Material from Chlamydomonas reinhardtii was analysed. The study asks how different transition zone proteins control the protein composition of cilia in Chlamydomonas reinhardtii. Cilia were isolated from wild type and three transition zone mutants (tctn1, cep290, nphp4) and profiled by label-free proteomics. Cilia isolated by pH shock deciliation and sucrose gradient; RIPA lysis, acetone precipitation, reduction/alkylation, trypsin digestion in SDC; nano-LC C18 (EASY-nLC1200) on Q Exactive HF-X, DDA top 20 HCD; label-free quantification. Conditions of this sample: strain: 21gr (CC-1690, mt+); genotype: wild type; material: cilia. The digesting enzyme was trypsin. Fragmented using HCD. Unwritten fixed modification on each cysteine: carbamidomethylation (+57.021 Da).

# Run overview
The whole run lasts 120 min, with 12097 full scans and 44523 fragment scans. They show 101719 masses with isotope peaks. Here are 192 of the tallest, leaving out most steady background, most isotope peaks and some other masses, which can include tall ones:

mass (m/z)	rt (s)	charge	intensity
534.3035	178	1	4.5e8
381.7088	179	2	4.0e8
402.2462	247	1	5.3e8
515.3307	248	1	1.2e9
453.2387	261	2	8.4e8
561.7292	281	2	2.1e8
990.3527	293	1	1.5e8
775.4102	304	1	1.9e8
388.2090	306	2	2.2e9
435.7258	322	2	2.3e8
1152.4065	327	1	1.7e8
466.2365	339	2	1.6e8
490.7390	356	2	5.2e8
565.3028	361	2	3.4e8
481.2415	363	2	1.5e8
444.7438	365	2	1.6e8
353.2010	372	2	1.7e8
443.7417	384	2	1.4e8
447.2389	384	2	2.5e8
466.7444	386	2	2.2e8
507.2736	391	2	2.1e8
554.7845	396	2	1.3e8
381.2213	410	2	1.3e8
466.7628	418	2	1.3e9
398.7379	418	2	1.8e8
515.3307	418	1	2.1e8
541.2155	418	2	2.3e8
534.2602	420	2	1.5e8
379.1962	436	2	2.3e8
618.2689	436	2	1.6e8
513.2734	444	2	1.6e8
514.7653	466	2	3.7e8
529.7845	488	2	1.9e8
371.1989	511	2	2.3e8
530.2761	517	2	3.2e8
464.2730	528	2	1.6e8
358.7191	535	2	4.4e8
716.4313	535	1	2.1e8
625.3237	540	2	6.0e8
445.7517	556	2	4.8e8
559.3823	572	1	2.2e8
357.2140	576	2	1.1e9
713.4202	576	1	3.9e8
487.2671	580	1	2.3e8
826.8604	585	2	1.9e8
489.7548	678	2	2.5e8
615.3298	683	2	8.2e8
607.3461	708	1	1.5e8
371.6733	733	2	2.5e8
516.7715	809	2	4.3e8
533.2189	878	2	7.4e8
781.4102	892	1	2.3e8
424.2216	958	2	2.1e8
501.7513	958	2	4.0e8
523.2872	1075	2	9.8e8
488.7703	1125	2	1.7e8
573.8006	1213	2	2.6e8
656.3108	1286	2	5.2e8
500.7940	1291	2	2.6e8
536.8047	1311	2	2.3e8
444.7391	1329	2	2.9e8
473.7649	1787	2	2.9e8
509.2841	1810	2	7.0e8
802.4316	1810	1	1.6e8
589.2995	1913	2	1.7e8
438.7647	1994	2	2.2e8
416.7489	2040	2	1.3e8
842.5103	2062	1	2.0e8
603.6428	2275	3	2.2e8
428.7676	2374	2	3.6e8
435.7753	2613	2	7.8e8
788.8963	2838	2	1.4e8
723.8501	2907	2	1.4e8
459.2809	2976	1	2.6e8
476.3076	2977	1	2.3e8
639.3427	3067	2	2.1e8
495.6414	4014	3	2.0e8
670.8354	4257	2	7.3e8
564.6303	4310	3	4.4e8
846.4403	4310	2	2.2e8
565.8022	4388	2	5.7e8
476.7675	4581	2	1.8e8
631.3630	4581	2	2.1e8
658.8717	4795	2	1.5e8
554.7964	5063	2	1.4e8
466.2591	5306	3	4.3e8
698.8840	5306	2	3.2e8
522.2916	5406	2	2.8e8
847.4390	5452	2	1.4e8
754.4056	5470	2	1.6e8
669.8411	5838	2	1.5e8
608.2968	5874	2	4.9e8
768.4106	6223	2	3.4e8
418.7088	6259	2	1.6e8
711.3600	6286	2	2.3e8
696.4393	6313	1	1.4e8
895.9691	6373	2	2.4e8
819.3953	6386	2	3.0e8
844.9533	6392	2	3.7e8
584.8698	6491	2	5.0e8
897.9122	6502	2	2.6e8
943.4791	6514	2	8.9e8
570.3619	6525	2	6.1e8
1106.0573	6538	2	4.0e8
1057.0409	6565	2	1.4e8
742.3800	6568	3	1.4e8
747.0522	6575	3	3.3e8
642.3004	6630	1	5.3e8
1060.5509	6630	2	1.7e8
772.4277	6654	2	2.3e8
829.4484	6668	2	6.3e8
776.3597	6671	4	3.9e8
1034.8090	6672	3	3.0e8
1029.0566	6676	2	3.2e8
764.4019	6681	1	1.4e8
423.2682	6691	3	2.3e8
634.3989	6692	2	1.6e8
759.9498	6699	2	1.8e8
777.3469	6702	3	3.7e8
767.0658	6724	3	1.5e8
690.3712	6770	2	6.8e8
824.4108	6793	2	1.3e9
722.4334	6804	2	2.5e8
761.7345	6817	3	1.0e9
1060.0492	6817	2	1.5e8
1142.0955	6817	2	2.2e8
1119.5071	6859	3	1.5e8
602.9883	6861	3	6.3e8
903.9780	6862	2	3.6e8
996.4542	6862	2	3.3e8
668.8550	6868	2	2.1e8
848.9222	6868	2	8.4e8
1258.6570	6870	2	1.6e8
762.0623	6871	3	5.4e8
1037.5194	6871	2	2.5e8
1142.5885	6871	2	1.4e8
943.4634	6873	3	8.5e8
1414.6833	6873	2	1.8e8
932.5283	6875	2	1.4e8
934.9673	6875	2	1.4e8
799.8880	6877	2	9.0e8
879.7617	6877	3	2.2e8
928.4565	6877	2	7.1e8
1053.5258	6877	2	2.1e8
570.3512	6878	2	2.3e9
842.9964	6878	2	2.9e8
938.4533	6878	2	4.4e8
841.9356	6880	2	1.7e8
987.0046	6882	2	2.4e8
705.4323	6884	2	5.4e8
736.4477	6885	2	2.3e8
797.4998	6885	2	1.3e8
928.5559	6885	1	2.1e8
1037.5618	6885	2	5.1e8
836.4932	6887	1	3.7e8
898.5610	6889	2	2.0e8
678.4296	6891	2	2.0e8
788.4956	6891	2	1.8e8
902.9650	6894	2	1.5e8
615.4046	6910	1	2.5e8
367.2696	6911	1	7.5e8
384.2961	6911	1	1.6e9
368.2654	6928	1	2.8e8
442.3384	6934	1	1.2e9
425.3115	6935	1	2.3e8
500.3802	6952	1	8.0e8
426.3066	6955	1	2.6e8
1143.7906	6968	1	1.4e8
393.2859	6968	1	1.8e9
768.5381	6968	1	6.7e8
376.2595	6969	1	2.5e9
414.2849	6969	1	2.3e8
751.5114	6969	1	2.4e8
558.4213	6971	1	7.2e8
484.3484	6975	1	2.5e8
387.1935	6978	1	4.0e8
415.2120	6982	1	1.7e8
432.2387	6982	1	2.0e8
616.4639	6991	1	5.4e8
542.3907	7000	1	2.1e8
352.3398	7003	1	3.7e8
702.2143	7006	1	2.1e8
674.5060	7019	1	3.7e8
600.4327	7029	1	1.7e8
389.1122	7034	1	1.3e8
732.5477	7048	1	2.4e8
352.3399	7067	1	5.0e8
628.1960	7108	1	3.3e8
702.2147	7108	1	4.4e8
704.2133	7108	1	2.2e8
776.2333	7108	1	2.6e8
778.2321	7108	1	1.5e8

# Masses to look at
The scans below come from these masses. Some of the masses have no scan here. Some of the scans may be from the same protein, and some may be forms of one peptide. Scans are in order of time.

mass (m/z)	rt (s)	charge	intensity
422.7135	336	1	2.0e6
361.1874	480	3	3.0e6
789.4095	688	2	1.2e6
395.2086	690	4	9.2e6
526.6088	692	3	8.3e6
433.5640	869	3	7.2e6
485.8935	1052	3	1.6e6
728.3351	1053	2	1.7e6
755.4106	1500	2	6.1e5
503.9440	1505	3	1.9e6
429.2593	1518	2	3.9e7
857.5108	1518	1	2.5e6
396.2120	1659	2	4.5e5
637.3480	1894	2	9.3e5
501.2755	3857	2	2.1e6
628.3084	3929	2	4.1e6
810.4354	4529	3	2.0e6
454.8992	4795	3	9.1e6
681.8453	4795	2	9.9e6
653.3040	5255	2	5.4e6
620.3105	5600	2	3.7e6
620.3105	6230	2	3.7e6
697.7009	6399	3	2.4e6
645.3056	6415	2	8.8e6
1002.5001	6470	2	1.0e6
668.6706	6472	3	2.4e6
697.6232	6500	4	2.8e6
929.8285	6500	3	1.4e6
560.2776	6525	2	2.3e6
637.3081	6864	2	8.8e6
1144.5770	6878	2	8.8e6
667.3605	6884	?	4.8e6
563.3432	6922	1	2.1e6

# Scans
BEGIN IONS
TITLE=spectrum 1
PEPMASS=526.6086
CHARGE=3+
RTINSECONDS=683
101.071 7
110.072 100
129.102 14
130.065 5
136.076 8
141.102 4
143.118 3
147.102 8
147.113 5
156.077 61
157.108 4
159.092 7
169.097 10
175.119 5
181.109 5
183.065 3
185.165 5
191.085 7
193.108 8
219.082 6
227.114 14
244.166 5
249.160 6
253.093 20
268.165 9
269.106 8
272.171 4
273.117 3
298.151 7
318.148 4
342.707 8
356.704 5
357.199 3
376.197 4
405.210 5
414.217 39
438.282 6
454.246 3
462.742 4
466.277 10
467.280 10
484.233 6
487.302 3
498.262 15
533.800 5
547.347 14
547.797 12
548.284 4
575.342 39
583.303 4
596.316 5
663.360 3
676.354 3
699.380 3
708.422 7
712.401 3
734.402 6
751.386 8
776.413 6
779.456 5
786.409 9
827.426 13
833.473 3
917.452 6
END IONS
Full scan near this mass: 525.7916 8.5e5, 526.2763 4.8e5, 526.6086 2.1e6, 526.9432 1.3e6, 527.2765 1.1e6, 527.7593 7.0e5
Matched peaks:
  110.07 immonium H
  141.10 int. PA-CO
  156.08 y1
  159.09 immonium W
  169.10 int. PA
  175.12 b3-H2O²⁺
  227.11 y2
  253.09 int. HD
  268.17 int. PAV
  298.15 y3
  356.70 b6²⁺
  376.20 y7²⁺
  405.21 b7-H2O²⁺
  414.22 b7²⁺
  438.28 b4
  454.25 int. PAVW
  462.74 b8²⁺
  484.23 y4
  498.26 b9²⁺
  547.35 a5
  547.80 b10²⁺
  575.34 b5
  583.30 y5
  596.32 int. PAVWAA
  676.35 b12²⁺
  712.40 b6
  751.39 y7
  827.43 b7
Peptide: RPIAHHDPAVWAAH
Reliability: 99%
Protein: Flagellar associated protein (CHLRE_14g614850v5, A0A2K3CXH6)

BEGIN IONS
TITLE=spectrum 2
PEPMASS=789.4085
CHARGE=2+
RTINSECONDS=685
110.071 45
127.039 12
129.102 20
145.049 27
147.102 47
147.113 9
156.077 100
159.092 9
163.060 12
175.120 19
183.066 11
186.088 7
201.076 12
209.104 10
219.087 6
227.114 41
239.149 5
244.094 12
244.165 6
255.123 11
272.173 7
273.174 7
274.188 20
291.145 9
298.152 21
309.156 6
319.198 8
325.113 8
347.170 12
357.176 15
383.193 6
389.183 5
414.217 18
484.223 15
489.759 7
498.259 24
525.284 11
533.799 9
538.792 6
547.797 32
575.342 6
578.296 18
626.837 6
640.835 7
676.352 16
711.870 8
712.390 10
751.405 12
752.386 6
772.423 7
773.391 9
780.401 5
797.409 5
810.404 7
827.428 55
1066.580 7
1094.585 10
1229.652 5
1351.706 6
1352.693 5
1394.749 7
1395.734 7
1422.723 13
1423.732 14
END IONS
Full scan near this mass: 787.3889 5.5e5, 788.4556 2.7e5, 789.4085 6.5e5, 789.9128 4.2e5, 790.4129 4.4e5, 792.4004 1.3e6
Same neutral mass as scan 1, at another charge and at about the same time. Shared peaks include scan 1's b7²⁺, b9²⁺, b10²⁺, b12²⁺, y1, y2, y3 and y4.
Matched peaks:
  110.07 immonium H
  156.08 y1
  159.09 immonium W
  209.10 y2-H2O
  227.11 y2
  298.15 y3
  383.19 int. DPAV
  414.22 b7²⁺
  484.22 y4
  498.26 b9²⁺
  525.28 int. PAVWA
  538.79 b10-H2O²⁺
  547.80 b10²⁺
  575.34 b5
  640.84 b11²⁺
  676.35 b12²⁺
  711.87 b13²⁺
  712.39 b6
  780.40 parent-H2O²⁺
  810.40 b7-NH3
  827.43 b7
  1094.59 b10
  1351.71 b12
  1394.75 a13
  1422.72 b13
  1423.73 b13 isotope
Peptide: RPIAHHDPAVWAAH
Reliability: 99%
Protein: Flagellar associated protein (CHLRE_14g614850v5, A0A2K3CXH6)

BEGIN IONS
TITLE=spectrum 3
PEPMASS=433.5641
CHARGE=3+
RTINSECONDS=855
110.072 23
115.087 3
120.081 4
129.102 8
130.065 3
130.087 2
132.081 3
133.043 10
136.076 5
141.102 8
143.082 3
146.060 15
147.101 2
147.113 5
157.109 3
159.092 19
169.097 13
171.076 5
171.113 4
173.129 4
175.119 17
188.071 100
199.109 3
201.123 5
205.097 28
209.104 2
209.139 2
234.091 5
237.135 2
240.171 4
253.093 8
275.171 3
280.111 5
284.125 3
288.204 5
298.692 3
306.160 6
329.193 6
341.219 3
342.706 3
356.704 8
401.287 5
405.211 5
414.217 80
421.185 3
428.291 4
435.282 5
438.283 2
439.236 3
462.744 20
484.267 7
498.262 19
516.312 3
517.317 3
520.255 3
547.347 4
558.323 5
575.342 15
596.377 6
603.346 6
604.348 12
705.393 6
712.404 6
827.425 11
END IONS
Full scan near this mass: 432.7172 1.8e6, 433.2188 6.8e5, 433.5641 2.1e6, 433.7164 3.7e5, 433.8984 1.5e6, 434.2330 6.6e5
Compared with scan 2, this peptide measures about 279.13 Da lighter. Shared peaks include that scan's b5, b6, b7, b7²⁺ and b9²⁺. Moved by the same mass: that scan's y4 to 205.10 (y1 here).
Matched peaks:
  110.07 immonium H
  141.10 int. PA-CO
  159.09 immonium W
  169.10 int. PA
  171.11 int. AV
  175.12 b3-H2O²⁺
  205.10 y1
  209.10 int. AH
  237.14 b2-NH3
  253.09 int. HD
  284.13 int. DPA
  356.70 b6²⁺
  405.21 b7-H2O²⁺
  414.22 b7²⁺
  421.19 int. HDPA
  438.28 b4
  462.74 b8²⁺
  498.26 b9²⁺
  547.35 a5
  575.34 b5
  712.40 b6
  827.43 b7
Peptide: RPIAHHDPAVW
Reliability: 99%
Protein: Flagellar associated protein (CHLRE_14g614850v5, A0A2K3CXH6)

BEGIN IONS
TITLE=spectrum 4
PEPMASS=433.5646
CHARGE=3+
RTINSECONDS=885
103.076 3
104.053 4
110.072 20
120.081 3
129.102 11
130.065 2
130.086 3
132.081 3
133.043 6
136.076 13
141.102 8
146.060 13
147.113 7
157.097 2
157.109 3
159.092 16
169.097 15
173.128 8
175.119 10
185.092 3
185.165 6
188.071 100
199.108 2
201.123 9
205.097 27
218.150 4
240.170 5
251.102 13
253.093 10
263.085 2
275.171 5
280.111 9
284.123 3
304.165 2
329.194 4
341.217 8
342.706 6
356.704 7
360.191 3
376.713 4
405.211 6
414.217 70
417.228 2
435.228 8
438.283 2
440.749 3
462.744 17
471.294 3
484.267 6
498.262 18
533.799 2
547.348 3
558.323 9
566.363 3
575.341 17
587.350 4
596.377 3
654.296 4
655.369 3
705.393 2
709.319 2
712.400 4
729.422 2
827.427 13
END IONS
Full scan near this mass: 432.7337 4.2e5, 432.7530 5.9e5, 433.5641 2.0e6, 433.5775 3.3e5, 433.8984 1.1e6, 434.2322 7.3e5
Same precursor as scan 3. Shared peaks include that scan's b5, b6, b6²⁺, b7, b7²⁺, b8²⁺, b9²⁺ and y1.
Matched peaks:
  110.07 immonium H
  141.10 int. PA-CO
  159.09 immonium W
  169.10 int. PA
  175.12 b3-H2O²⁺
  205.10 y1
  253.09 int. HD
  284.12 int. DPA
  304.17 y2
  356.70 b6²⁺
  405.21 b7-H2O²⁺
  414.22 b7²⁺
  438.28 b4
  462.74 b8²⁺
  498.26 b9²⁺
  547.35 a5
  575.34 b5
  712.40 b6
  827.43 b7
Peptide: RPIAHHDPAVW
Reliability: 99%
Protein: Flagellar associated protein (CHLRE_14g614850v5, A0A2K3CXH6)

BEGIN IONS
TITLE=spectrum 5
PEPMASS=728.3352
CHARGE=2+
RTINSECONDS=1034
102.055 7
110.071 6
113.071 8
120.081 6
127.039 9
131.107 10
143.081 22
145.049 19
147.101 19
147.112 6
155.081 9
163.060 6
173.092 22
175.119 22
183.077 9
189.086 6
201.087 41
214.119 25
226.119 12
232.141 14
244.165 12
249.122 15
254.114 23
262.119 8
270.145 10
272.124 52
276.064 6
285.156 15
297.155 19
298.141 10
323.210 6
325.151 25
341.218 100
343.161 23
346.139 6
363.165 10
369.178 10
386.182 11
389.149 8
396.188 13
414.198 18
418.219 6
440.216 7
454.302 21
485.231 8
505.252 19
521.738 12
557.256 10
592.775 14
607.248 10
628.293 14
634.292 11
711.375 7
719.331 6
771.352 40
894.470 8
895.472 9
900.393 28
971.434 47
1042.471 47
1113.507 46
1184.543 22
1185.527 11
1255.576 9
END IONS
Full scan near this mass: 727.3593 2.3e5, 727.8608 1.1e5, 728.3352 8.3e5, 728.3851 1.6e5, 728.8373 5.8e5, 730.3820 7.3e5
Matched peaks:
  102.06 a1
  110.07 immonium H
  143.08 int. AA
  173.09 a2
  175.12 y1
  183.08 b2-H2O
  201.09 b2
  214.12 int. AAA
  232.14 y2
  254.11 b3-H2O
  272.12 b3
  285.16 int. AAAA
  325.15 b4-H2O
  343.16 b4
  396.19 b5-H2O
  414.20 b5
  418.22 y3
  485.23 b6
  505.25 y4
  521.74 y9²⁺
  557.26 y10²⁺
  592.78 y11²⁺
  628.29 y12²⁺
  634.29 y5
  719.33 parent-H2O²⁺
  771.35 y6
  900.39 y7
  971.43 y8
  1042.47 y9
  1113.51 y10
  1184.54 y11
  1255.58 y12
Peptide: EAAAAAAEHESWGR
Reliability: 99%
Protein: Flagellar associated protein (CHLRE_14g614850v5, A0A2K3CXH6)

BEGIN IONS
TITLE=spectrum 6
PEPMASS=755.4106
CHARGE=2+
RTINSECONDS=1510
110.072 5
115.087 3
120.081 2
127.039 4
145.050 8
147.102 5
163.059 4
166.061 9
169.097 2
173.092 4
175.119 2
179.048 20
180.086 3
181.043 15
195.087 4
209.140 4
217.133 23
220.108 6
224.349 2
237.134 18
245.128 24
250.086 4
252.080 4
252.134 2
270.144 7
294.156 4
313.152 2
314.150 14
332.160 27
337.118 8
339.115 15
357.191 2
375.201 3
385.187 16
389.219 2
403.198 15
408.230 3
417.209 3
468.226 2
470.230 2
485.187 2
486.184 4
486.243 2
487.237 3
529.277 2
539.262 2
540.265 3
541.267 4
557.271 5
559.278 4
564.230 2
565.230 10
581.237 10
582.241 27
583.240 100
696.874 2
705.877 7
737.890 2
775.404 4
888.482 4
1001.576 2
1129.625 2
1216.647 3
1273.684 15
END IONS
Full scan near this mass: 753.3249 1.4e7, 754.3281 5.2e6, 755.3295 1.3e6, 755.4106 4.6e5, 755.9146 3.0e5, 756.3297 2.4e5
Matched peaks:
  110.07 immonium H
  175.12 y1
  209.14 a2
  237.13 b2
  294.16 b3
  696.87 y14-H2O²⁺
  705.88 y14²⁺
  775.40 y7
  888.48 y8
  1001.58 y9
  1129.63 y11
  1273.68 y13
Peptide: VHGSGALLQQTGSVR
Reliability: 90%
Protein: Flagellar associated protein (CHLRE_14g614850v5, A0A2K3CXH6)

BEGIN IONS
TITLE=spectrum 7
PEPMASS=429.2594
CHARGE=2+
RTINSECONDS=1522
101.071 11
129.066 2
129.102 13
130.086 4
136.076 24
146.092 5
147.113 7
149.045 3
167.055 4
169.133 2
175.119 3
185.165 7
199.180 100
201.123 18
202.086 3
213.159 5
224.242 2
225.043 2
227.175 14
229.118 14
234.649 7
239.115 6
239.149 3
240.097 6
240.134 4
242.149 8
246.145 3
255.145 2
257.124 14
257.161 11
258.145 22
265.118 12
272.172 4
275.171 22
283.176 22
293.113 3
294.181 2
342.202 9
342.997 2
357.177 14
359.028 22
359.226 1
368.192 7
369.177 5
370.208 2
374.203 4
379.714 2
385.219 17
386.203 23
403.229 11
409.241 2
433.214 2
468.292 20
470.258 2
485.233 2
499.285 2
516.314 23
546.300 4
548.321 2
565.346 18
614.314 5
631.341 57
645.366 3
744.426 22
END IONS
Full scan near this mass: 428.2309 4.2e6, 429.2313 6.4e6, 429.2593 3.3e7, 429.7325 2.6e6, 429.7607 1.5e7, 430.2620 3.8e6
Matched peaks:
  101.07 immonium Q
  129.10 y1-H2O
  130.09 y1-NH3
  147.11 y1
  199.18 a2
  201.12 int. LD-CO
  227.18 b2
  229.12 int. LD
  242.15 int. IQ
  257.12 int. QQ
  257.16 y2-H2O
  258.15 y2-NH3
  275.17 y2
  342.20 b3
  357.18 int. DIQ
  370.21 int. IQQ
  385.22 y3-H2O
  386.20 y3-NH3
  403.23 y3
  470.26 int. LDIQ
  485.23 int. DIQQ
  499.29 y4-NH3
  516.31 y4
  614.31 y5-NH3
  631.34 y5
  744.43 y6
Peptide: LLDIQQK
Reliability: 99%
Protein: Flagellar associated protein (CHLRE_14g614850v5, A0A2K3CXH6)

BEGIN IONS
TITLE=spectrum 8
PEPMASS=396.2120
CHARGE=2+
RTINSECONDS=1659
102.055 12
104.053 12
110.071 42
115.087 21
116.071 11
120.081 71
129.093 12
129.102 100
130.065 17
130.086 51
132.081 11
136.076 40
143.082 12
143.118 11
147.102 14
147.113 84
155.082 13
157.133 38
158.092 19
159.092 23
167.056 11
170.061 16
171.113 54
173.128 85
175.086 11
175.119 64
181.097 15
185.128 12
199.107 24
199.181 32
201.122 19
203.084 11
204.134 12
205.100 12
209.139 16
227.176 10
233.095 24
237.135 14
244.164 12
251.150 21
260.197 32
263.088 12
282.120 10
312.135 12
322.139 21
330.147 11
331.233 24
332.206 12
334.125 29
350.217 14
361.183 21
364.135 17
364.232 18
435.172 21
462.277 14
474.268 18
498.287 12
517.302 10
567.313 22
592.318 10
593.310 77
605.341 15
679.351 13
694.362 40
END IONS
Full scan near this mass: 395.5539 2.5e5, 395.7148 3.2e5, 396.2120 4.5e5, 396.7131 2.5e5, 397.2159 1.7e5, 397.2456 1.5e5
Matched peaks:
  104.05 immonium M
  129.10 y1-H2O
  130.09 y1-NH3
  147.11 y1
  171.11 a2
  181.10 b2-H2O
  199.11 b2
  260.20 y2
  312.14 b3-H2O
  330.15 b3
  331.23 y3
  334.13 int. MMA
  364.14 int. TMM
  435.17 int. TMMA
  462.28 y4
  593.31 y5
  694.36 y6
Peptide: PTMMALK
Reliability: 99%
Protein: Flagellar associated protein (CHLRE_14g614850v5, A0A2K3CXH6)

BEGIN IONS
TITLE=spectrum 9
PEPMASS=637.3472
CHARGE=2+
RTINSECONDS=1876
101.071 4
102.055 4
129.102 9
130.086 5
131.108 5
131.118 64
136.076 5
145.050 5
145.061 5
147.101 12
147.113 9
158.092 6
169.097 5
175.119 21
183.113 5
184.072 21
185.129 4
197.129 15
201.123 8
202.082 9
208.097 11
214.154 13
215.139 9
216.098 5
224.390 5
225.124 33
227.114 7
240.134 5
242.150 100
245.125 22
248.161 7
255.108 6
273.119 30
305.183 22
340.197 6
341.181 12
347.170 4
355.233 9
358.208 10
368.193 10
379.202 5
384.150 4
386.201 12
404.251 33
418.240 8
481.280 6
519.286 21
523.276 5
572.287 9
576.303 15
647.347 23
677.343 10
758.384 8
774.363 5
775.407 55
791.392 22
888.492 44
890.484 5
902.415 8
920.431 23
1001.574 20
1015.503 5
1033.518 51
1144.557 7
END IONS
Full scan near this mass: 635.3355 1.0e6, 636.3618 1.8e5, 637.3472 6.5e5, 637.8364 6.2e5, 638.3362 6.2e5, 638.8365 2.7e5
Compared with scan 6, this peptide measures about 236.13 Da lighter. Shared peaks include that scan's y1, y7, y8 and y9.
Matched peaks:
  101.07 immonium Q
  145.06 b2
  158.09 y1-NH3
  175.12 y1
  184.07 b3-H2O
  202.08 b3
  216.10 int. SGA
  242.15 int. GAL
  245.13 a4
  255.11 b4-H2O
  273.12 b4
  355.23 int. LLQ
  358.21 a5
  368.19 b5-H2O
  379.20 y7-H2O²⁺
  386.20 b5
  418.24 y4
  481.28 b6-H2O
  519.29 y5
  647.35 y6
  758.38 y7-NH3
  775.41 y7
  888.49 y8
  1001.57 y9
Peptide: GSGALLQQTGSVR
Reliability: 99%
Protein: Flagellar associated protein (CHLRE_14g614850v5, A0A2K3CXH6)

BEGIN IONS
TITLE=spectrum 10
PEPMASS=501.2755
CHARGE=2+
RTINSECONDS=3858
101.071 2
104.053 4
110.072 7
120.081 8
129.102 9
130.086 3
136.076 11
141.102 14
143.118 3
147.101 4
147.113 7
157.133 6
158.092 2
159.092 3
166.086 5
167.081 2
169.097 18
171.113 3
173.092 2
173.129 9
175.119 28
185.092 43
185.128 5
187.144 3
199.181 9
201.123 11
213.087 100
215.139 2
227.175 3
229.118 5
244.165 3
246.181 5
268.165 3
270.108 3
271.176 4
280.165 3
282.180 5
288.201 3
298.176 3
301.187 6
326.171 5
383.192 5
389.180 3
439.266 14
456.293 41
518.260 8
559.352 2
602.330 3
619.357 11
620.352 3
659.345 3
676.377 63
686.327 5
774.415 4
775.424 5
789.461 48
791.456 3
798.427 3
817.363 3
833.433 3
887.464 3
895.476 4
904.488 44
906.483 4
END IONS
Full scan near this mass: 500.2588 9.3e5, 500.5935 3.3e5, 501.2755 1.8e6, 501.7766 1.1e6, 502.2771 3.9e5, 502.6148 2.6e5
Matched peaks:
  136.08 immonium Y
  141.10 int. PA-CO
  143.12 int. IG-CO
  157.13 int. AI-CO
  158.09 y1-NH3
  169.10 int. PA
  171.11 int. IG
  175.12 y1
  185.09 a2
  185.13 int. AI
  201.12 int. DI-CO
  213.09 b2
  229.12 int. DI
  271.18 y2-NH3
  282.18 int. PAI
  288.20 y2
  298.18 a3
  326.17 b3
  383.19 b4
  389.18 int. GYPA
  439.27 y4-NH3
  456.29 y4
  602.33 y5-NH3
  619.36 y5
  659.35 y6-NH3
  676.38 y6
  789.46 y7
  887.46 y8-NH3
  904.49 y8
Peptide: PDIGYPAIR
Reliability: 99%
Protein: Flagellar associated protein (CHLRE_14g614850v5, A0A2K3CXH6)

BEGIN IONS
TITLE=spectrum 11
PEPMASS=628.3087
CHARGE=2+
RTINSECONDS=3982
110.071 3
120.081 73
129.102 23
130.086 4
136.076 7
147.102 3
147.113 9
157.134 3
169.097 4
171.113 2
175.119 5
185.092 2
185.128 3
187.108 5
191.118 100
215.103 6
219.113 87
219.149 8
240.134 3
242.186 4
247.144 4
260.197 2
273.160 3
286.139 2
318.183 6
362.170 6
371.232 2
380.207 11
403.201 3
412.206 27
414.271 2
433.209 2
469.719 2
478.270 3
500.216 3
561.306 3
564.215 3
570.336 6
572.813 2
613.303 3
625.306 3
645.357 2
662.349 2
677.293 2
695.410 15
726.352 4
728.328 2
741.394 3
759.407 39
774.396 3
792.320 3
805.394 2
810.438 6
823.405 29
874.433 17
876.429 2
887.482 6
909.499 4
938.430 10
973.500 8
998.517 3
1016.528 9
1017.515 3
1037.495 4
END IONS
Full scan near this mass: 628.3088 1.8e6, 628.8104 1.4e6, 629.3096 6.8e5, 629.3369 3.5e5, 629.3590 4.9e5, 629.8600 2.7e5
Matched peaks:
  120.08 immonium F
  129.10 y1-H2O
  130.09 y1-NH3
  147.11 y1
  157.13 int. AL-CO
  185.13 int. AL
  187.11 int. VD-CO
  191.12 a2
  215.10 int. VD
  219.11 b2
  219.15 int. FV-CO
  242.19 y2-H2O
  247.14 int. FV
  260.20 y2
  318.18 b3
  362.17 int. FVD
  380.21 y7-CH4SO²⁺
  403.20 y7-H2O²⁺
  412.21 y7²⁺
  414.27 y4-CH4SO
  433.21 b4
  469.72 y8²⁺
  478.27 y4
  561.31 y5-CH4SO
  564.22 int. PTM(ox)M(ox)A
  613.30 b6-H2O
  625.31 y5
  726.35 y6
  759.41 y7-CH4SO
  805.39 y7-H2O
  823.41 y7
  874.43 y8-CH4SO
  938.43 y8
  973.50 y9-CH4SO
  1037.50 y9
Peptide: AFVDPTM(ox)M(ox)ALK
Reliability: 99%
Protein: Flagellar associated protein (CHLRE_14g614850v5, A0A2K3CXH6)

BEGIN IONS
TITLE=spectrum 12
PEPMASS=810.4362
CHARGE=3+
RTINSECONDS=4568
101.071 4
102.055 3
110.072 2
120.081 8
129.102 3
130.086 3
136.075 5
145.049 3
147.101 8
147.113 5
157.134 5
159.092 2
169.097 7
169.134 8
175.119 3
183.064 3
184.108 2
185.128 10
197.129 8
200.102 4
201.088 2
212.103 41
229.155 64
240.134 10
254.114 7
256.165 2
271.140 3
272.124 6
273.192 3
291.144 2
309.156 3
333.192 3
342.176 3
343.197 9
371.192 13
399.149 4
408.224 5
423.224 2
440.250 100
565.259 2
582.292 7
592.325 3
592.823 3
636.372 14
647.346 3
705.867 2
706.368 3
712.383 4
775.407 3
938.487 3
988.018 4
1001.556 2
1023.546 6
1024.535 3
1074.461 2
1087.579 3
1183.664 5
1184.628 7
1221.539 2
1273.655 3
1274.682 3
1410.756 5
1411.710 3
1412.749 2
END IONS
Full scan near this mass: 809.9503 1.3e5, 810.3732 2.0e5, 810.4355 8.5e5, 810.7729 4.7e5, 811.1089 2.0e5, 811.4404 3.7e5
Against scan 6, the neutral mass is about 919.48 Da heavier. The peaks in common include scan 6's y1, y7, y9 and y14²⁺.
Matched peaks:
  101.07 immonium Q
  110.07 immonium H
  157.13 a2
  175.12 y1
  185.13 b2
  256.17 b3
  647.35 y6
  705.87 y14²⁺
  706.37 b15-NH3²⁺
  775.41 y7
  938.49 y18²⁺
  988.02 y19²⁺
  1001.56 y9
  1023.55 y20²⁺
  1087.58 y21²⁺
  1410.76 y14
  1411.71 b15-NH3
Peptide: LAAQAVTQHVHGSGALLQQTGSVR
Reliability: 90%
Protein: Flagellar associated protein (CHLRE_14g614850v5, A0A2K3CXH6)

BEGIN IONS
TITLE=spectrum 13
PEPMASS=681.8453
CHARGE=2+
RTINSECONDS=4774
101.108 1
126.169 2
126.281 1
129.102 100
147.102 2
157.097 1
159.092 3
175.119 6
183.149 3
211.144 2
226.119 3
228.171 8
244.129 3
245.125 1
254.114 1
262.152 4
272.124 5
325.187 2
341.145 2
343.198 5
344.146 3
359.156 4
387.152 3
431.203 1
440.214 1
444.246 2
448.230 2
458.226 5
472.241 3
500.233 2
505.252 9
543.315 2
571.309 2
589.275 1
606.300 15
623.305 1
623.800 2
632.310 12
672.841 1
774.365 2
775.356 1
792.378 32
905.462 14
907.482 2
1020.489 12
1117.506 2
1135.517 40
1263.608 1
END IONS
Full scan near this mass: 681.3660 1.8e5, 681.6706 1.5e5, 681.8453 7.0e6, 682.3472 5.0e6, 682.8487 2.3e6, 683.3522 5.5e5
Matched peaks:
  101.11 immonium K
  159.09 immonium W
  175.12 y1
  211.14 b2-NH3
  228.17 b2
  244.13 int. KD
  245.13 y2-NH3
  262.15 y2
  325.19 b3-H2O
  343.20 b3
  344.15 int. DDI
  359.16 int. KDD
  431.20 y3-NH3
  440.21 b4-H2O
  448.23 y3
  458.23 b4
  472.24 int. KDDI
  505.25 y4
  543.32 a5
  571.31 b5
  589.28 y5-NH3
  606.30 y5
  623.31 y10-H2O²⁺
  623.80 y10-NH3²⁺
  632.31 y10²⁺
  672.84 parent-H2O²⁺
  774.37 y6-H2O
  775.36 y6-NH3
  792.38 y6
  905.46 y7
  1020.49 y8
  1117.51 y9-H2O
  1135.52 y9
  1263.61 y10
Peptide: VKDDIWTGWSR
Reliability: 99%
Protein: Flagellar associated protein (CHLRE_14g614850v5, A0A2K3CXH6)

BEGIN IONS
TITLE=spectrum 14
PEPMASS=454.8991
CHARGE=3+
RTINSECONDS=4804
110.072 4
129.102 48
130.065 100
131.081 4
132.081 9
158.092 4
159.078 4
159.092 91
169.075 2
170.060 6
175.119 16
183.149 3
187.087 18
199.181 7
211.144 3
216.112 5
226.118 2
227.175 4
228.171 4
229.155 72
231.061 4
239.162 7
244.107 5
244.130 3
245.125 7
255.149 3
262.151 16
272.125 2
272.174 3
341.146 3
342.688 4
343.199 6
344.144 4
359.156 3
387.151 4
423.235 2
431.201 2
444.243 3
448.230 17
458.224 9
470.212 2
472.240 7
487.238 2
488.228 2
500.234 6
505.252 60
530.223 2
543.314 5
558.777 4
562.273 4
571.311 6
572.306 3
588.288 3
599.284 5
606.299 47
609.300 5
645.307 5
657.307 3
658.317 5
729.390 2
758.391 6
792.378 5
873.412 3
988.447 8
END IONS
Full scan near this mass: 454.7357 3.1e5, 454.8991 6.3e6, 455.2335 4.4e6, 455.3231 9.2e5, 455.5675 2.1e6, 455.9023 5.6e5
Same neutral mass as scan 13, at another charge. The peaks in common include that scan's b4, b5, y1, y2, y3, y4, y5 and y6.
Matched peaks:
  131.08 int. TG-CO
  158.09 y1-NH3
  159.08 int. TG
  159.09 immonium W
  175.12 y1
  211.14 b2-NH3
  216.11 int. GW-CO
  228.17 b2
  231.06 int. DD
  244.11 int. GW
  244.13 int. KD
  245.13 y2-NH3
  262.15 y2
  343.20 b3
  344.14 int. DDI
  359.16 int. KDD
  431.20 y3-NH3
  448.23 y3
  458.22 b4
  472.24 int. KDDI
  487.24 y4-H2O
  488.23 y4-NH3
  505.25 y4
  530.22 int. DDIW
  543.31 a5
  571.31 b5
  588.29 y5-H2O
  606.30 y5
  792.38 y6
Peptide: VKDDIWTGWSR
Reliability: 98%
Protein: Flagellar associated protein (CHLRE_14g614850v5, A0A2K3CXH6)

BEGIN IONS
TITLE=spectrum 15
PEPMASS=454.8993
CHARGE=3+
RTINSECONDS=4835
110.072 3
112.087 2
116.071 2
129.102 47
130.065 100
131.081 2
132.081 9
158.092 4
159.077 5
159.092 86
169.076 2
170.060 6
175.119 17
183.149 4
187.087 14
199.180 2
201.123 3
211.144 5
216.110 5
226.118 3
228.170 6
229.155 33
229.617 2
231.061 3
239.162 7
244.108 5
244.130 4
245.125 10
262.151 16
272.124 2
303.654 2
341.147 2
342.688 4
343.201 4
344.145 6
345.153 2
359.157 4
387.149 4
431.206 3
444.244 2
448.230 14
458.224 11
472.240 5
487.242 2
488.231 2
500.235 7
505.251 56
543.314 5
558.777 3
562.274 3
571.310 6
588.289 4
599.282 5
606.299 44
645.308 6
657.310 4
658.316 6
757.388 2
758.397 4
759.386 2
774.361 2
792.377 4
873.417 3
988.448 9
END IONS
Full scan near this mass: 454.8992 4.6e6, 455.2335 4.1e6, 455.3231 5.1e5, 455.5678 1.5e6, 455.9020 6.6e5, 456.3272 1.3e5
Same neutral mass as scan 13, at another charge. Shared peaks include that scan's b4, b5, y1, y2, y3, y4, y5 and y6.
Matched peaks:
  112.09 immonium R-NH3
  131.08 int. TG-CO
  158.09 y1-NH3
  159.08 int. TG
  159.09 immonium W
  175.12 y1
  211.14 b2-NH3
  228.17 b2
  229.62 b4²⁺
  231.06 int. DD
  244.11 int. GW
  244.13 int. KD
  245.13 y2-NH3
  262.15 y2
  303.65 y5²⁺
  343.20 b3
  344.15 int. DDI
  359.16 int. KDD
  431.21 y3-NH3
  448.23 y3
  458.22 b4
  472.24 int. KDDI
  487.24 y4-H2O
  505.25 y4
  543.31 a5
  571.31 b5
  588.29 y5-H2O
  606.30 y5
  757.39 b6
  774.36 y6-H2O
  792.38 y6
Peptide: VKDDIWTGWSR
Reliability: 98%
Protein: Flagellar associated protein (CHLRE_14g614850v5, A0A2K3CXH6)

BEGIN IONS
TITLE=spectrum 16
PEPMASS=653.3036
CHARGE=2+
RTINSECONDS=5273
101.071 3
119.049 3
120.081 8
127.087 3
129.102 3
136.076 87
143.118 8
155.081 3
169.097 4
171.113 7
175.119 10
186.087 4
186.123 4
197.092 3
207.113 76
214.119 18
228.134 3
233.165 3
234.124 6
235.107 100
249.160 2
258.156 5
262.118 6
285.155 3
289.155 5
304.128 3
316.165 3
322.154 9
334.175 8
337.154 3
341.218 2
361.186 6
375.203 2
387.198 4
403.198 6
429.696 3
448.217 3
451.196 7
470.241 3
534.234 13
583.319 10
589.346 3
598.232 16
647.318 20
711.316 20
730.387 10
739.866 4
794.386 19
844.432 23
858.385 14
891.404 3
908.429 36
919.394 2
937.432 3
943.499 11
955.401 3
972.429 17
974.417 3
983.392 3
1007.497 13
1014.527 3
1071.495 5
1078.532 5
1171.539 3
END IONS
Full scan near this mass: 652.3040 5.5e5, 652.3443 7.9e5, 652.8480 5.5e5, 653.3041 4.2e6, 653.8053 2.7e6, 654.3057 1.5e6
Matched peaks:
  120.08 immonium F
  136.08 immonium Y
  143.12 int. AV-CO
  171.11 int. AV
  175.12 y1
  186.12 int. VN-CO
  207.11 a2
  214.12 int. VN
  234.12 int. NF-CO
  235.11 b2
  258.16 y2-CH4SO
  262.12 int. NF
  285.16 int. AVN
  316.17 b3-H2O
  322.15 y2
  334.18 b3
  361.19 int. VNF
  375.20 int. NFL
  387.20 y3-CH4SO
  429.70 y6²⁺
  448.22 b4
  451.20 y3
  534.23 y4-CH4SO
  598.23 y4
  647.32 y5-CH4SO
  711.32 y5
  794.39 y6-CH4SO
  858.39 y6
  908.43 y7-CH4SO
  955.40 y7-NH3
  972.43 y7
  1007.50 y8-CH4SO
  1071.50 y8
  1078.53 y9-CH4SO
Peptide: YAVNFLM(ox)EM(ox)R
Reliability: 99%
Protein: Flagellar associated protein (CHLRE_14g614850v5, A0A2K3CXH6)

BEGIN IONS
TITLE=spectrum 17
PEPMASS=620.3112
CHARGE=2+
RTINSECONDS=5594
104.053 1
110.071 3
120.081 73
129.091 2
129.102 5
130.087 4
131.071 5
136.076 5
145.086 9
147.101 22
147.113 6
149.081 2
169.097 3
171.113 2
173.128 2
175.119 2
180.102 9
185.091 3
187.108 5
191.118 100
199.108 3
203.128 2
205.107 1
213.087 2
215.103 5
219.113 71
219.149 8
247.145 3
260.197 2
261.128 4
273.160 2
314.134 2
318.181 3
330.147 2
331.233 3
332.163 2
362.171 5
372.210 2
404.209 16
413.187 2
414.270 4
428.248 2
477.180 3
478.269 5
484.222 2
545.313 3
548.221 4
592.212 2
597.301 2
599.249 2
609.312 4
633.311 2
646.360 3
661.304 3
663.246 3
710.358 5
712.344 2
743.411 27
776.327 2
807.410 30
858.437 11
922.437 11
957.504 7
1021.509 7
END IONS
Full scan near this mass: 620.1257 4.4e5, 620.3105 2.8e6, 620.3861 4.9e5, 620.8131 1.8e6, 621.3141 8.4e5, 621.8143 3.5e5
Relative to scan 11, this peptide measures about 16.00 Da lighter. The peaks in common include that scan's b2, b3, y1, y2 and y4. Moved by the same mass, divided by the ion's charge: scan 11's y5 to 609.31, y6 to 710.36, y7 to 807.41, y7²⁺ to 404.21, y8 to 922.44.
Matched peaks:
  104.05 immonium M
  120.08 immonium F
  129.10 y1-H2O
  130.09 y1-NH3
  147.11 y1
  171.11 int. PT-CO
  185.09 int. DP-CO
  187.11 int. VD-CO
  191.12 a2
  199.11 int. PT
  213.09 int. DP
  215.10 int. VD
  219.11 b2
  219.15 int. FV-CO
  247.15 int. FV
  260.20 y2
  314.13 int. DPT
  318.18 b3
  330.15 int. PTM
  331.23 y3
  332.16 int. M(ox)AL
  362.17 int. FVD
  372.21 y7-CH4SO²⁺
  404.21 y7²⁺
  414.27 y4-CH4SO
  477.18 int. PTMM(ox)
  478.27 y4
  545.31 y5-CH4SO
  548.22 int. PTMM(ox)A
  609.31 y5
  646.36 y6-CH4SO
  661.30 int. PTMM(ox)AL
  710.36 y6
  743.41 y7-CH4SO
  807.41 y7
  858.44 y8-CH4SO
  922.44 y8
  957.50 y9-CH4SO
  1021.51 y9
Peptide: AFVDPTMM(ox)ALK
Reliability: 98%
Protein: Flagellar associated protein (CHLRE_14g614850v5, A0A2K3CXH6)

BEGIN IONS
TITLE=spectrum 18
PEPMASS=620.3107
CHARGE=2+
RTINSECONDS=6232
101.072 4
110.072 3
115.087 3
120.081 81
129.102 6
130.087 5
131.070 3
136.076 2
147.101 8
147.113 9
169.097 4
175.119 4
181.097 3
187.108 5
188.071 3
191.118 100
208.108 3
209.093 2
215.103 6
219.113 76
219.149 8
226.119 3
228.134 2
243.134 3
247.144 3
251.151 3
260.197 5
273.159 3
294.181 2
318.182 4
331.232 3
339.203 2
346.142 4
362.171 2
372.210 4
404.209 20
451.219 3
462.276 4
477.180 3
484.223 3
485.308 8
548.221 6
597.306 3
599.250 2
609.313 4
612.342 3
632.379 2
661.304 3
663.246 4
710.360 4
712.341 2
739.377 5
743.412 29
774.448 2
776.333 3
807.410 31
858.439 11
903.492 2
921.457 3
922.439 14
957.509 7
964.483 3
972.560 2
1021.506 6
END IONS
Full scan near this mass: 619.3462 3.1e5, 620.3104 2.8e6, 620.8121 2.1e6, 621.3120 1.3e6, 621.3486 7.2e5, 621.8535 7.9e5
Same precursor as scan 17, but 11 min later. A modification may sit on another residue here, which would move the fragments between the two sites. Shared peaks include scan 17's y2, y3, y5, y6, y7, y7²⁺, y8 and y9.
Matched peaks:
  120.08 immonium F
  129.10 y1-H2O
  130.09 y1-NH3
  147.11 y1
  187.11 int. VD-CO
  191.12 a2
  215.10 int. VD
  219.11 b2
  219.15 int. FV-CO
  247.14 int. FV
  260.20 y2
  318.18 b3
  331.23 y3
  346.14 int. PTM(ox)
  362.17 int. FVD
  372.21 y7-CH4SO²⁺
  404.21 y7²⁺
  462.28 y4
  548.22 int. PTM(ox)MA
  609.31 y5
  661.30 int. PTM(ox)MAL
  710.36 y6
  743.41 y7-CH4SO
  807.41 y7
  858.44 y8-CH4SO
  922.44 y8
  957.51 y9-CH4SO
  1021.51 y9
Peptide: AFVDPTM(ox)MALK
Reliability: 95%
Protein: Flagellar associated protein (CHLRE_14g614850v5, A0A2K3CXH6)

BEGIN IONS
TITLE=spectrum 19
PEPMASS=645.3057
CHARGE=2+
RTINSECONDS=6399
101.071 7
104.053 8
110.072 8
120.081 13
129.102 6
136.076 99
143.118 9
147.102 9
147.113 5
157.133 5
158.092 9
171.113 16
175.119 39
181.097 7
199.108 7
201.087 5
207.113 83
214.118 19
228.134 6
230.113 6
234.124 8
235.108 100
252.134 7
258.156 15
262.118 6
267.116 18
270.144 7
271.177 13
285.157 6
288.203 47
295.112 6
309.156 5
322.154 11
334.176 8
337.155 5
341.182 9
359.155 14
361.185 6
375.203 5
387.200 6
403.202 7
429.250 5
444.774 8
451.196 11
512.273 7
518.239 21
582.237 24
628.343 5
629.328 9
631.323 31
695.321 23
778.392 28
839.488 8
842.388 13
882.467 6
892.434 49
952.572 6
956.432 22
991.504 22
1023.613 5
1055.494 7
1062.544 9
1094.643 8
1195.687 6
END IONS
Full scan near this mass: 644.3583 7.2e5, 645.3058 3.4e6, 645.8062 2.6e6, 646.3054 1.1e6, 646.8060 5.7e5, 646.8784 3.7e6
Against scan 16, this peptide measures about 16.00 Da lighter. Shared peaks include scan 16's b2, b3, y1, y2 and y3. Moved by the same mass: that scan's y4 to 582.24, y5 to 695.32, y6 to 842.39, y7 to 956.43, y8 to 1055.49.
Matched peaks:
  104.05 immonium M
  120.08 immonium F
  136.08 immonium Y
  143.12 int. AV-CO
  158.09 y1-NH3
  171.11 int. AV
  175.12 y1
  207.11 a2
  214.12 int. VN
  234.12 int. NF-CO
  235.11 b2
  258.16 y2-CH4SO
  262.12 int. NF
  285.16 int. AVN
  322.15 y2
  334.18 b3
  361.19 int. VNF
  375.20 int. NFL
  387.20 y3-CH4SO
  451.20 y3
  518.24 y4-CH4SO
  582.24 y4
  631.32 y5-CH4SO
  695.32 y5
  778.39 y6-CH4SO
  842.39 y6
  892.43 y7-CH4SO
  956.43 y7
  991.50 y8-CH4SO
  1055.49 y8
  1062.54 y9-CH4SO
Peptide: YAVNFLMEM(ox)R
Reliability: 98%
Protein: Flagellar associated protein (CHLRE_14g614850v5, A0A2K3CXH6)

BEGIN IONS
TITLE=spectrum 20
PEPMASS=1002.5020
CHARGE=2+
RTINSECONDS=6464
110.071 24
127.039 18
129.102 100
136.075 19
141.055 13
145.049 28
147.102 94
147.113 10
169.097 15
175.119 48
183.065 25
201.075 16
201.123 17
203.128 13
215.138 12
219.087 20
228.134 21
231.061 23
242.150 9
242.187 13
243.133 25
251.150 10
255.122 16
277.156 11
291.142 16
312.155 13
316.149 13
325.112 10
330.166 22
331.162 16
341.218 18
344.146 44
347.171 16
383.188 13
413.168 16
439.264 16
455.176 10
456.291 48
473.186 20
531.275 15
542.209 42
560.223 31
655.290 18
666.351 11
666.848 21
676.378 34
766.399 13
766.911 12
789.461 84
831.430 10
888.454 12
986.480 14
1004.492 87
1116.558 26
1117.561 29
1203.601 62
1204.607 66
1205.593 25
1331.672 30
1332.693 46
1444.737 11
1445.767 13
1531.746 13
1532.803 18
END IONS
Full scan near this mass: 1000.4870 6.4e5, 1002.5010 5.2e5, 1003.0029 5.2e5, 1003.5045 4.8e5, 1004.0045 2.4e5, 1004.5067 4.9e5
Against scan 10, this peptide measures about 1002.45 Da heavier. Shared peaks include that scan's y1, y4, y6 and y7.
Matched peaks:
  136.08 immonium Y
  175.12 y1
  231.06 b2
  312.16 int. IES-H2O
  316.15 a3
  330.17 int. IES
  331.16 int. KSD
  344.15 b3
  439.26 y4-NH3
  455.18 b4-H2O
  456.29 y4
  473.19 b4
  542.21 b5-H2O
  560.22 b5
  655.29 b6-H2O
  666.35 y12²⁺
  676.38 y6
  766.40 y14²⁺
  789.46 y7
  1116.56 y10
  1117.56 y10 isotope
  1203.60 y11
  1204.61 y11 isotope
Peptide: DDIESLKSDPDIGYPAIR
Reliability: 99%
Protein: Flagellar associated protein (CHLRE_14g614850v5, A0A2K3CXH6)

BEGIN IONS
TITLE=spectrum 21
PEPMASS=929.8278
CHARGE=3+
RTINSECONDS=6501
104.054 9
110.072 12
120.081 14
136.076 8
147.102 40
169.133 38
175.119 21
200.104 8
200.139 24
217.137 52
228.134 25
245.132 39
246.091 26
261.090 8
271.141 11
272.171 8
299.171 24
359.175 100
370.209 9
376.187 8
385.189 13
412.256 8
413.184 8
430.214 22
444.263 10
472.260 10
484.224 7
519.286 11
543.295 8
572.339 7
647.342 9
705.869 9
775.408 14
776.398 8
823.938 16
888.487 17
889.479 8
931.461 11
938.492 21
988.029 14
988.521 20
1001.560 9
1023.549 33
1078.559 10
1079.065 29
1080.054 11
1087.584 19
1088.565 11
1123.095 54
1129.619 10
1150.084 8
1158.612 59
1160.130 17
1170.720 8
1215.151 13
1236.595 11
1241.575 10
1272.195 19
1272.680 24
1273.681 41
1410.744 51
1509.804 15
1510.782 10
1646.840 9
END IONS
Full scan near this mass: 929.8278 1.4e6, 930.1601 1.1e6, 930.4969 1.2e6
Against scan 12, this peptide measures about 358.17 Da heavier. The peaks in common include that scan's y7, y9, y14, y14²⁺, y18²⁺, y19²⁺, y20²⁺ and y21²⁺. Moved by the same mass: scan 12's b2 to 543.30 (b5 here).
Matched peaks:
  104.05 immonium M
  110.07 immonium H
  175.12 y1
  200.10 int. AQ
  200.14 int. NL-CO
  217.14 a2
  228.13 int. NL
  245.13 b2
  246.09 int. MN
  271.14 int. AAQ
  299.17 int. NLA
  359.18 b3
  370.21 int. LQQ
  430.21 int. MNLA
  444.26 a4
  472.26 b4
  519.29 y5
  543.30 b5
  647.34 y6
  705.87 y14²⁺
  775.41 y7
  823.94 y16²⁺
  888.49 y8
  938.49 y18²⁺
  988.03 y19²⁺
  1001.56 y9
  1023.55 y20²⁺
  1078.56 y21-H2O²⁺
  1079.07 y21-NH3²⁺
  1087.58 y21²⁺
  1123.10 y22²⁺
  1129.62 y11
  1150.08 y23-NH3²⁺
  1158.61 y23²⁺
  1215.15 y24²⁺
  1272.20 y25²⁺
  1273.68 y13
  1410.74 y14
  1509.80 y15
Peptide: IMNLAAQAVTQHVHGSGALLQQTGSVR
Reliability: 99%
Protein: Flagellar associated protein (CHLRE_14g614850v5, A0A2K3CXH6)

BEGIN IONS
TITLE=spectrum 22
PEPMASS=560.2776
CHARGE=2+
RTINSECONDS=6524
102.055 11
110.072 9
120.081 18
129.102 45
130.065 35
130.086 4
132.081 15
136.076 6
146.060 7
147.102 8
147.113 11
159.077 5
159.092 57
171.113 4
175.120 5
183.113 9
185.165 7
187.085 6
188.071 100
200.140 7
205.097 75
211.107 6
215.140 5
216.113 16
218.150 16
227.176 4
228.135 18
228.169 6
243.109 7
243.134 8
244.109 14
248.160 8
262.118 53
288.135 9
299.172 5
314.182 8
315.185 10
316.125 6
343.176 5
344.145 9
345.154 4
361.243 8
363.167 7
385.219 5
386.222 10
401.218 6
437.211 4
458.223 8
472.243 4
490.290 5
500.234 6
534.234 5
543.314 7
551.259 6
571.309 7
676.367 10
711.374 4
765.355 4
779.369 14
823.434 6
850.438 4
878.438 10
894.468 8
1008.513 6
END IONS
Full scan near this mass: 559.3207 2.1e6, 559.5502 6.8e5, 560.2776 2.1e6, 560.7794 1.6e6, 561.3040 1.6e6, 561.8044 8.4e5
Against scan 14, the neutral mass is about 243.13 Da lighter. Recurring here: scan 14's b2, b4 and b5. Shifted by that mass: scan 14's y3 to 205.10 (y1 here), y4 to 262.12 (y2 here), y5 to 363.17 (y3 here).
Matched peaks:
  159.09 immonium W
  187.09 y1-H2O
  205.10 y1
  228.17 b2
  244.11 y2-H2O
  262.12 y2
  344.15 int. DDI
  345.15 y3-H2O
  363.17 y3
  401.22 int. IWT
  458.22 b4
  472.24 int. KDDI
  543.31 a5
  571.31 b5
Peptide: VKDDIWTGW
Reliability: 99%
Protein: Flagellar associated protein (CHLRE_14g614850v5, A0A2K3CXH6)

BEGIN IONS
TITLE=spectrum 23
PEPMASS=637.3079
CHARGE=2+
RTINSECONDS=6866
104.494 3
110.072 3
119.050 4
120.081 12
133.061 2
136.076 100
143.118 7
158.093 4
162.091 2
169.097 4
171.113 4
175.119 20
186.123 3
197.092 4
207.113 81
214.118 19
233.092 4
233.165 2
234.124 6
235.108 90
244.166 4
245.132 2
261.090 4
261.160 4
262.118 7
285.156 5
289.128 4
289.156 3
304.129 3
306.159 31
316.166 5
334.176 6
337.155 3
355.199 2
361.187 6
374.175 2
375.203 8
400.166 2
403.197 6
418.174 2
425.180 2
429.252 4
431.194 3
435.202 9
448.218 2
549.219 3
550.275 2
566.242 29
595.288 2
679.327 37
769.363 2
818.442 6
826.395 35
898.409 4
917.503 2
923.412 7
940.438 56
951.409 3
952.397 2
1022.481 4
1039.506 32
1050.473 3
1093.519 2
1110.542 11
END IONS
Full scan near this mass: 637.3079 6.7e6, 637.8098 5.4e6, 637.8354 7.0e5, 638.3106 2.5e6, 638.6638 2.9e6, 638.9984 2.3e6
Against scan 19, this peptide measures about 16.00 Da lighter. The peaks in common include scan 19's b2, b3 and y1. Moved by the same mass: scan 19's y2 to 306.16, y3 to 435.20, y4 to 566.24, y5 to 679.33, y6 to 826.40.
Matched peaks:
  120.08 immonium F
  136.08 immonium Y
  143.12 int. AV-CO
  158.09 y1-NH3
  171.11 int. AV
  175.12 y1
  186.12 int. VN-CO
  207.11 a2
  214.12 int. VN
  233.17 int. FL-CO
  234.12 int. NF-CO
  235.11 b2
  245.13 int. LM
  261.09 int. ME
  261.16 int. FL
  262.12 int. NF
  285.16 int. AVN
  306.16 y2
  316.17 b3-H2O
  334.18 b3
  361.19 int. VNF
  374.18 int. LME
  375.20 int. NFL
  418.17 y3-NH3
  431.19 b4-NH3
  435.20 y3
  448.22 b4
  549.22 y4-NH3
  566.24 y4
  595.29 b5
  679.33 y5
  826.40 y6
  923.41 y7-NH3
  940.44 y7
  1022.48 y8-NH3
  1039.51 y8
  1093.52 y9-NH3
  1110.54 y9
Peptide: YAVNFLMEMR
Reliability: 99%
Protein: Flagellar associated protein (CHLRE_14g614850v5, A0A2K3CXH6)

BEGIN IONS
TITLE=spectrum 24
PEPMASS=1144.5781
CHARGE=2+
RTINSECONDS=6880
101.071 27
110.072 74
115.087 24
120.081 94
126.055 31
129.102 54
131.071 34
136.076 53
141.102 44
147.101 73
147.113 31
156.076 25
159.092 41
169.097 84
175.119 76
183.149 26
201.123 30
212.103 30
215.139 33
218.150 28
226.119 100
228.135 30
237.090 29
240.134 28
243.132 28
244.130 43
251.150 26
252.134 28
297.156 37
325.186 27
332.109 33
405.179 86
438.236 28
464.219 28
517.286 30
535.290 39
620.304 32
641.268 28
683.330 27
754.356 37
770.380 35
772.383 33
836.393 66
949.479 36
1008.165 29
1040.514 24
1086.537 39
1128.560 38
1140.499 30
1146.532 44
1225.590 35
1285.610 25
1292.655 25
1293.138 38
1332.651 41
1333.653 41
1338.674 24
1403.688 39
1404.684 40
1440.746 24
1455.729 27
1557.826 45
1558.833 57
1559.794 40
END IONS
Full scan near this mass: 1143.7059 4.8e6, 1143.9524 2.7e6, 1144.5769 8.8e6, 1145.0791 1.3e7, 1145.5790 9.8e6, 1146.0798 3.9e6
Matched peaks:
  129.10 y1-H2O
  147.11 y1
  201.12 y2-NH3
  218.15 y2
  464.22 y4
  620.30 y6
  683.33 b8-H2O
  772.38 b9
  1332.65 y14
  1333.65 y14 isotope
  1403.69 y15
  1404.68 y15 isotope
Peptide: SALEASAAALAGGVALDEAGVMDAK
Reliability: 90%
Protein: Flagellar associated protein (CHLRE_14g614850v5, A0A2K3CXH6)

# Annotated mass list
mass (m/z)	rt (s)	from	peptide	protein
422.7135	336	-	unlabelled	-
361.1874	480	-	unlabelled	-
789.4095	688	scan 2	RPIAHHDPAVWAAH	Flagellar associated protein (A0A2K3CXH6)
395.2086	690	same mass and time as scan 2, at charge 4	RPIAHHDPAVWAAH	Flagellar associated protein (A0A2K3CXH6)
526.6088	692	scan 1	RPIAHHDPAVWAAH	Flagellar associated protein (A0A2K3CXH6)
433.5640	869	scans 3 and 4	RPIAHHDPAVW	Flagellar associated protein (A0A2K3CXH6)
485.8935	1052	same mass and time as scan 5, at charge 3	EAAAAAAEHESWGR	Flagellar associated protein (A0A2K3CXH6)
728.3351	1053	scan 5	EAAAAAAEHESWGR	Flagellar associated protein (A0A2K3CXH6)
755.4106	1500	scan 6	VHGSGALLQQTGSVR	Flagellar associated protein (A0A2K3CXH6)
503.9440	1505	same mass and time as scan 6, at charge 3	VHGSGALLQQTGSVR	Flagellar associated protein (A0A2K3CXH6)
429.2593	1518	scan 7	LLDIQQK	Flagellar associated protein (A0A2K3CXH6)
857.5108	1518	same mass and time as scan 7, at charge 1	LLDIQQK	Flagellar associated protein (A0A2K3CXH6)
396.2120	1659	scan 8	PTMMALK	Flagellar associated protein (A0A2K3CXH6)
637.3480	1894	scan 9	GSGALLQQTGSVR	Flagellar associated protein (A0A2K3CXH6)
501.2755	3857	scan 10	PDIGYPAIR	Flagellar associated protein (A0A2K3CXH6)
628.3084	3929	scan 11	AFVDPTM(ox)M(ox)ALK	Flagellar associated protein (A0A2K3CXH6)
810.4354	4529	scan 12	LAAQAVTQHVHGSGALLQQTGSVR	Flagellar associated protein (A0A2K3CXH6)
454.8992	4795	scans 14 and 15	VKDDIWTGWSR	Flagellar associated protein (A0A2K3CXH6)
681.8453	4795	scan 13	VKDDIWTGWSR	Flagellar associated protein (A0A2K3CXH6)
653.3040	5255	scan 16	YAVNFLM(ox)EM(ox)R	Flagellar associated protein (A0A2K3CXH6)
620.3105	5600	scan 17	AFVDPTMM(ox)ALK	Flagellar associated protein (A0A2K3CXH6)
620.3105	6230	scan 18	AFVDPTM(ox)MALK	Flagellar associated protein (A0A2K3CXH6)
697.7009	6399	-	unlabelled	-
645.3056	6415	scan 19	YAVNFLMEM(ox)R	Flagellar associated protein (A0A2K3CXH6)
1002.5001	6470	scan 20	DDIESLKSDPDIGYPAIR	Flagellar associated protein (A0A2K3CXH6)
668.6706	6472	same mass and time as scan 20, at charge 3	DDIESLKSDPDIGYPAIR	Flagellar associated protein (A0A2K3CXH6)
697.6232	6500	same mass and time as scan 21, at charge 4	IMNLAAQAVTQHVHGSGALLQQTGSVR	Flagellar associated protein (A0A2K3CXH6)
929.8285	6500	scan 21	IMNLAAQAVTQHVHGSGALLQQTGSVR	Flagellar associated protein (A0A2K3CXH6)
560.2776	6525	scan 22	VKDDIWTGW	Flagellar associated protein (A0A2K3CXH6)
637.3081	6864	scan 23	YAVNFLMEMR	Flagellar associated protein (A0A2K3CXH6)
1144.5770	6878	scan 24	SALEASAAALAGGVALDEAGVMDAK	Flagellar associated protein (A0A2K3CXH6)
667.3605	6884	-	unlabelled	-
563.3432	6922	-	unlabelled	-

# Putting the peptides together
- Scans 1, 2, 3, 4, 5, 6, 7, 8, 9, 10, 11, 12, 13, 14, 15, 16, 17, 18, 19, 20, 21, 22, 23 and 24: 16 peptides of Flagellar associated protein (CHLRE_14g614850v5, A0A2K3CXH6). These scans cover residues 1698-1708, 1716-1725, 1727-1740, 1782-1810, 1852-1858, 1868-1894, 1896-1920 and 1956-1969 of its 2057 residues.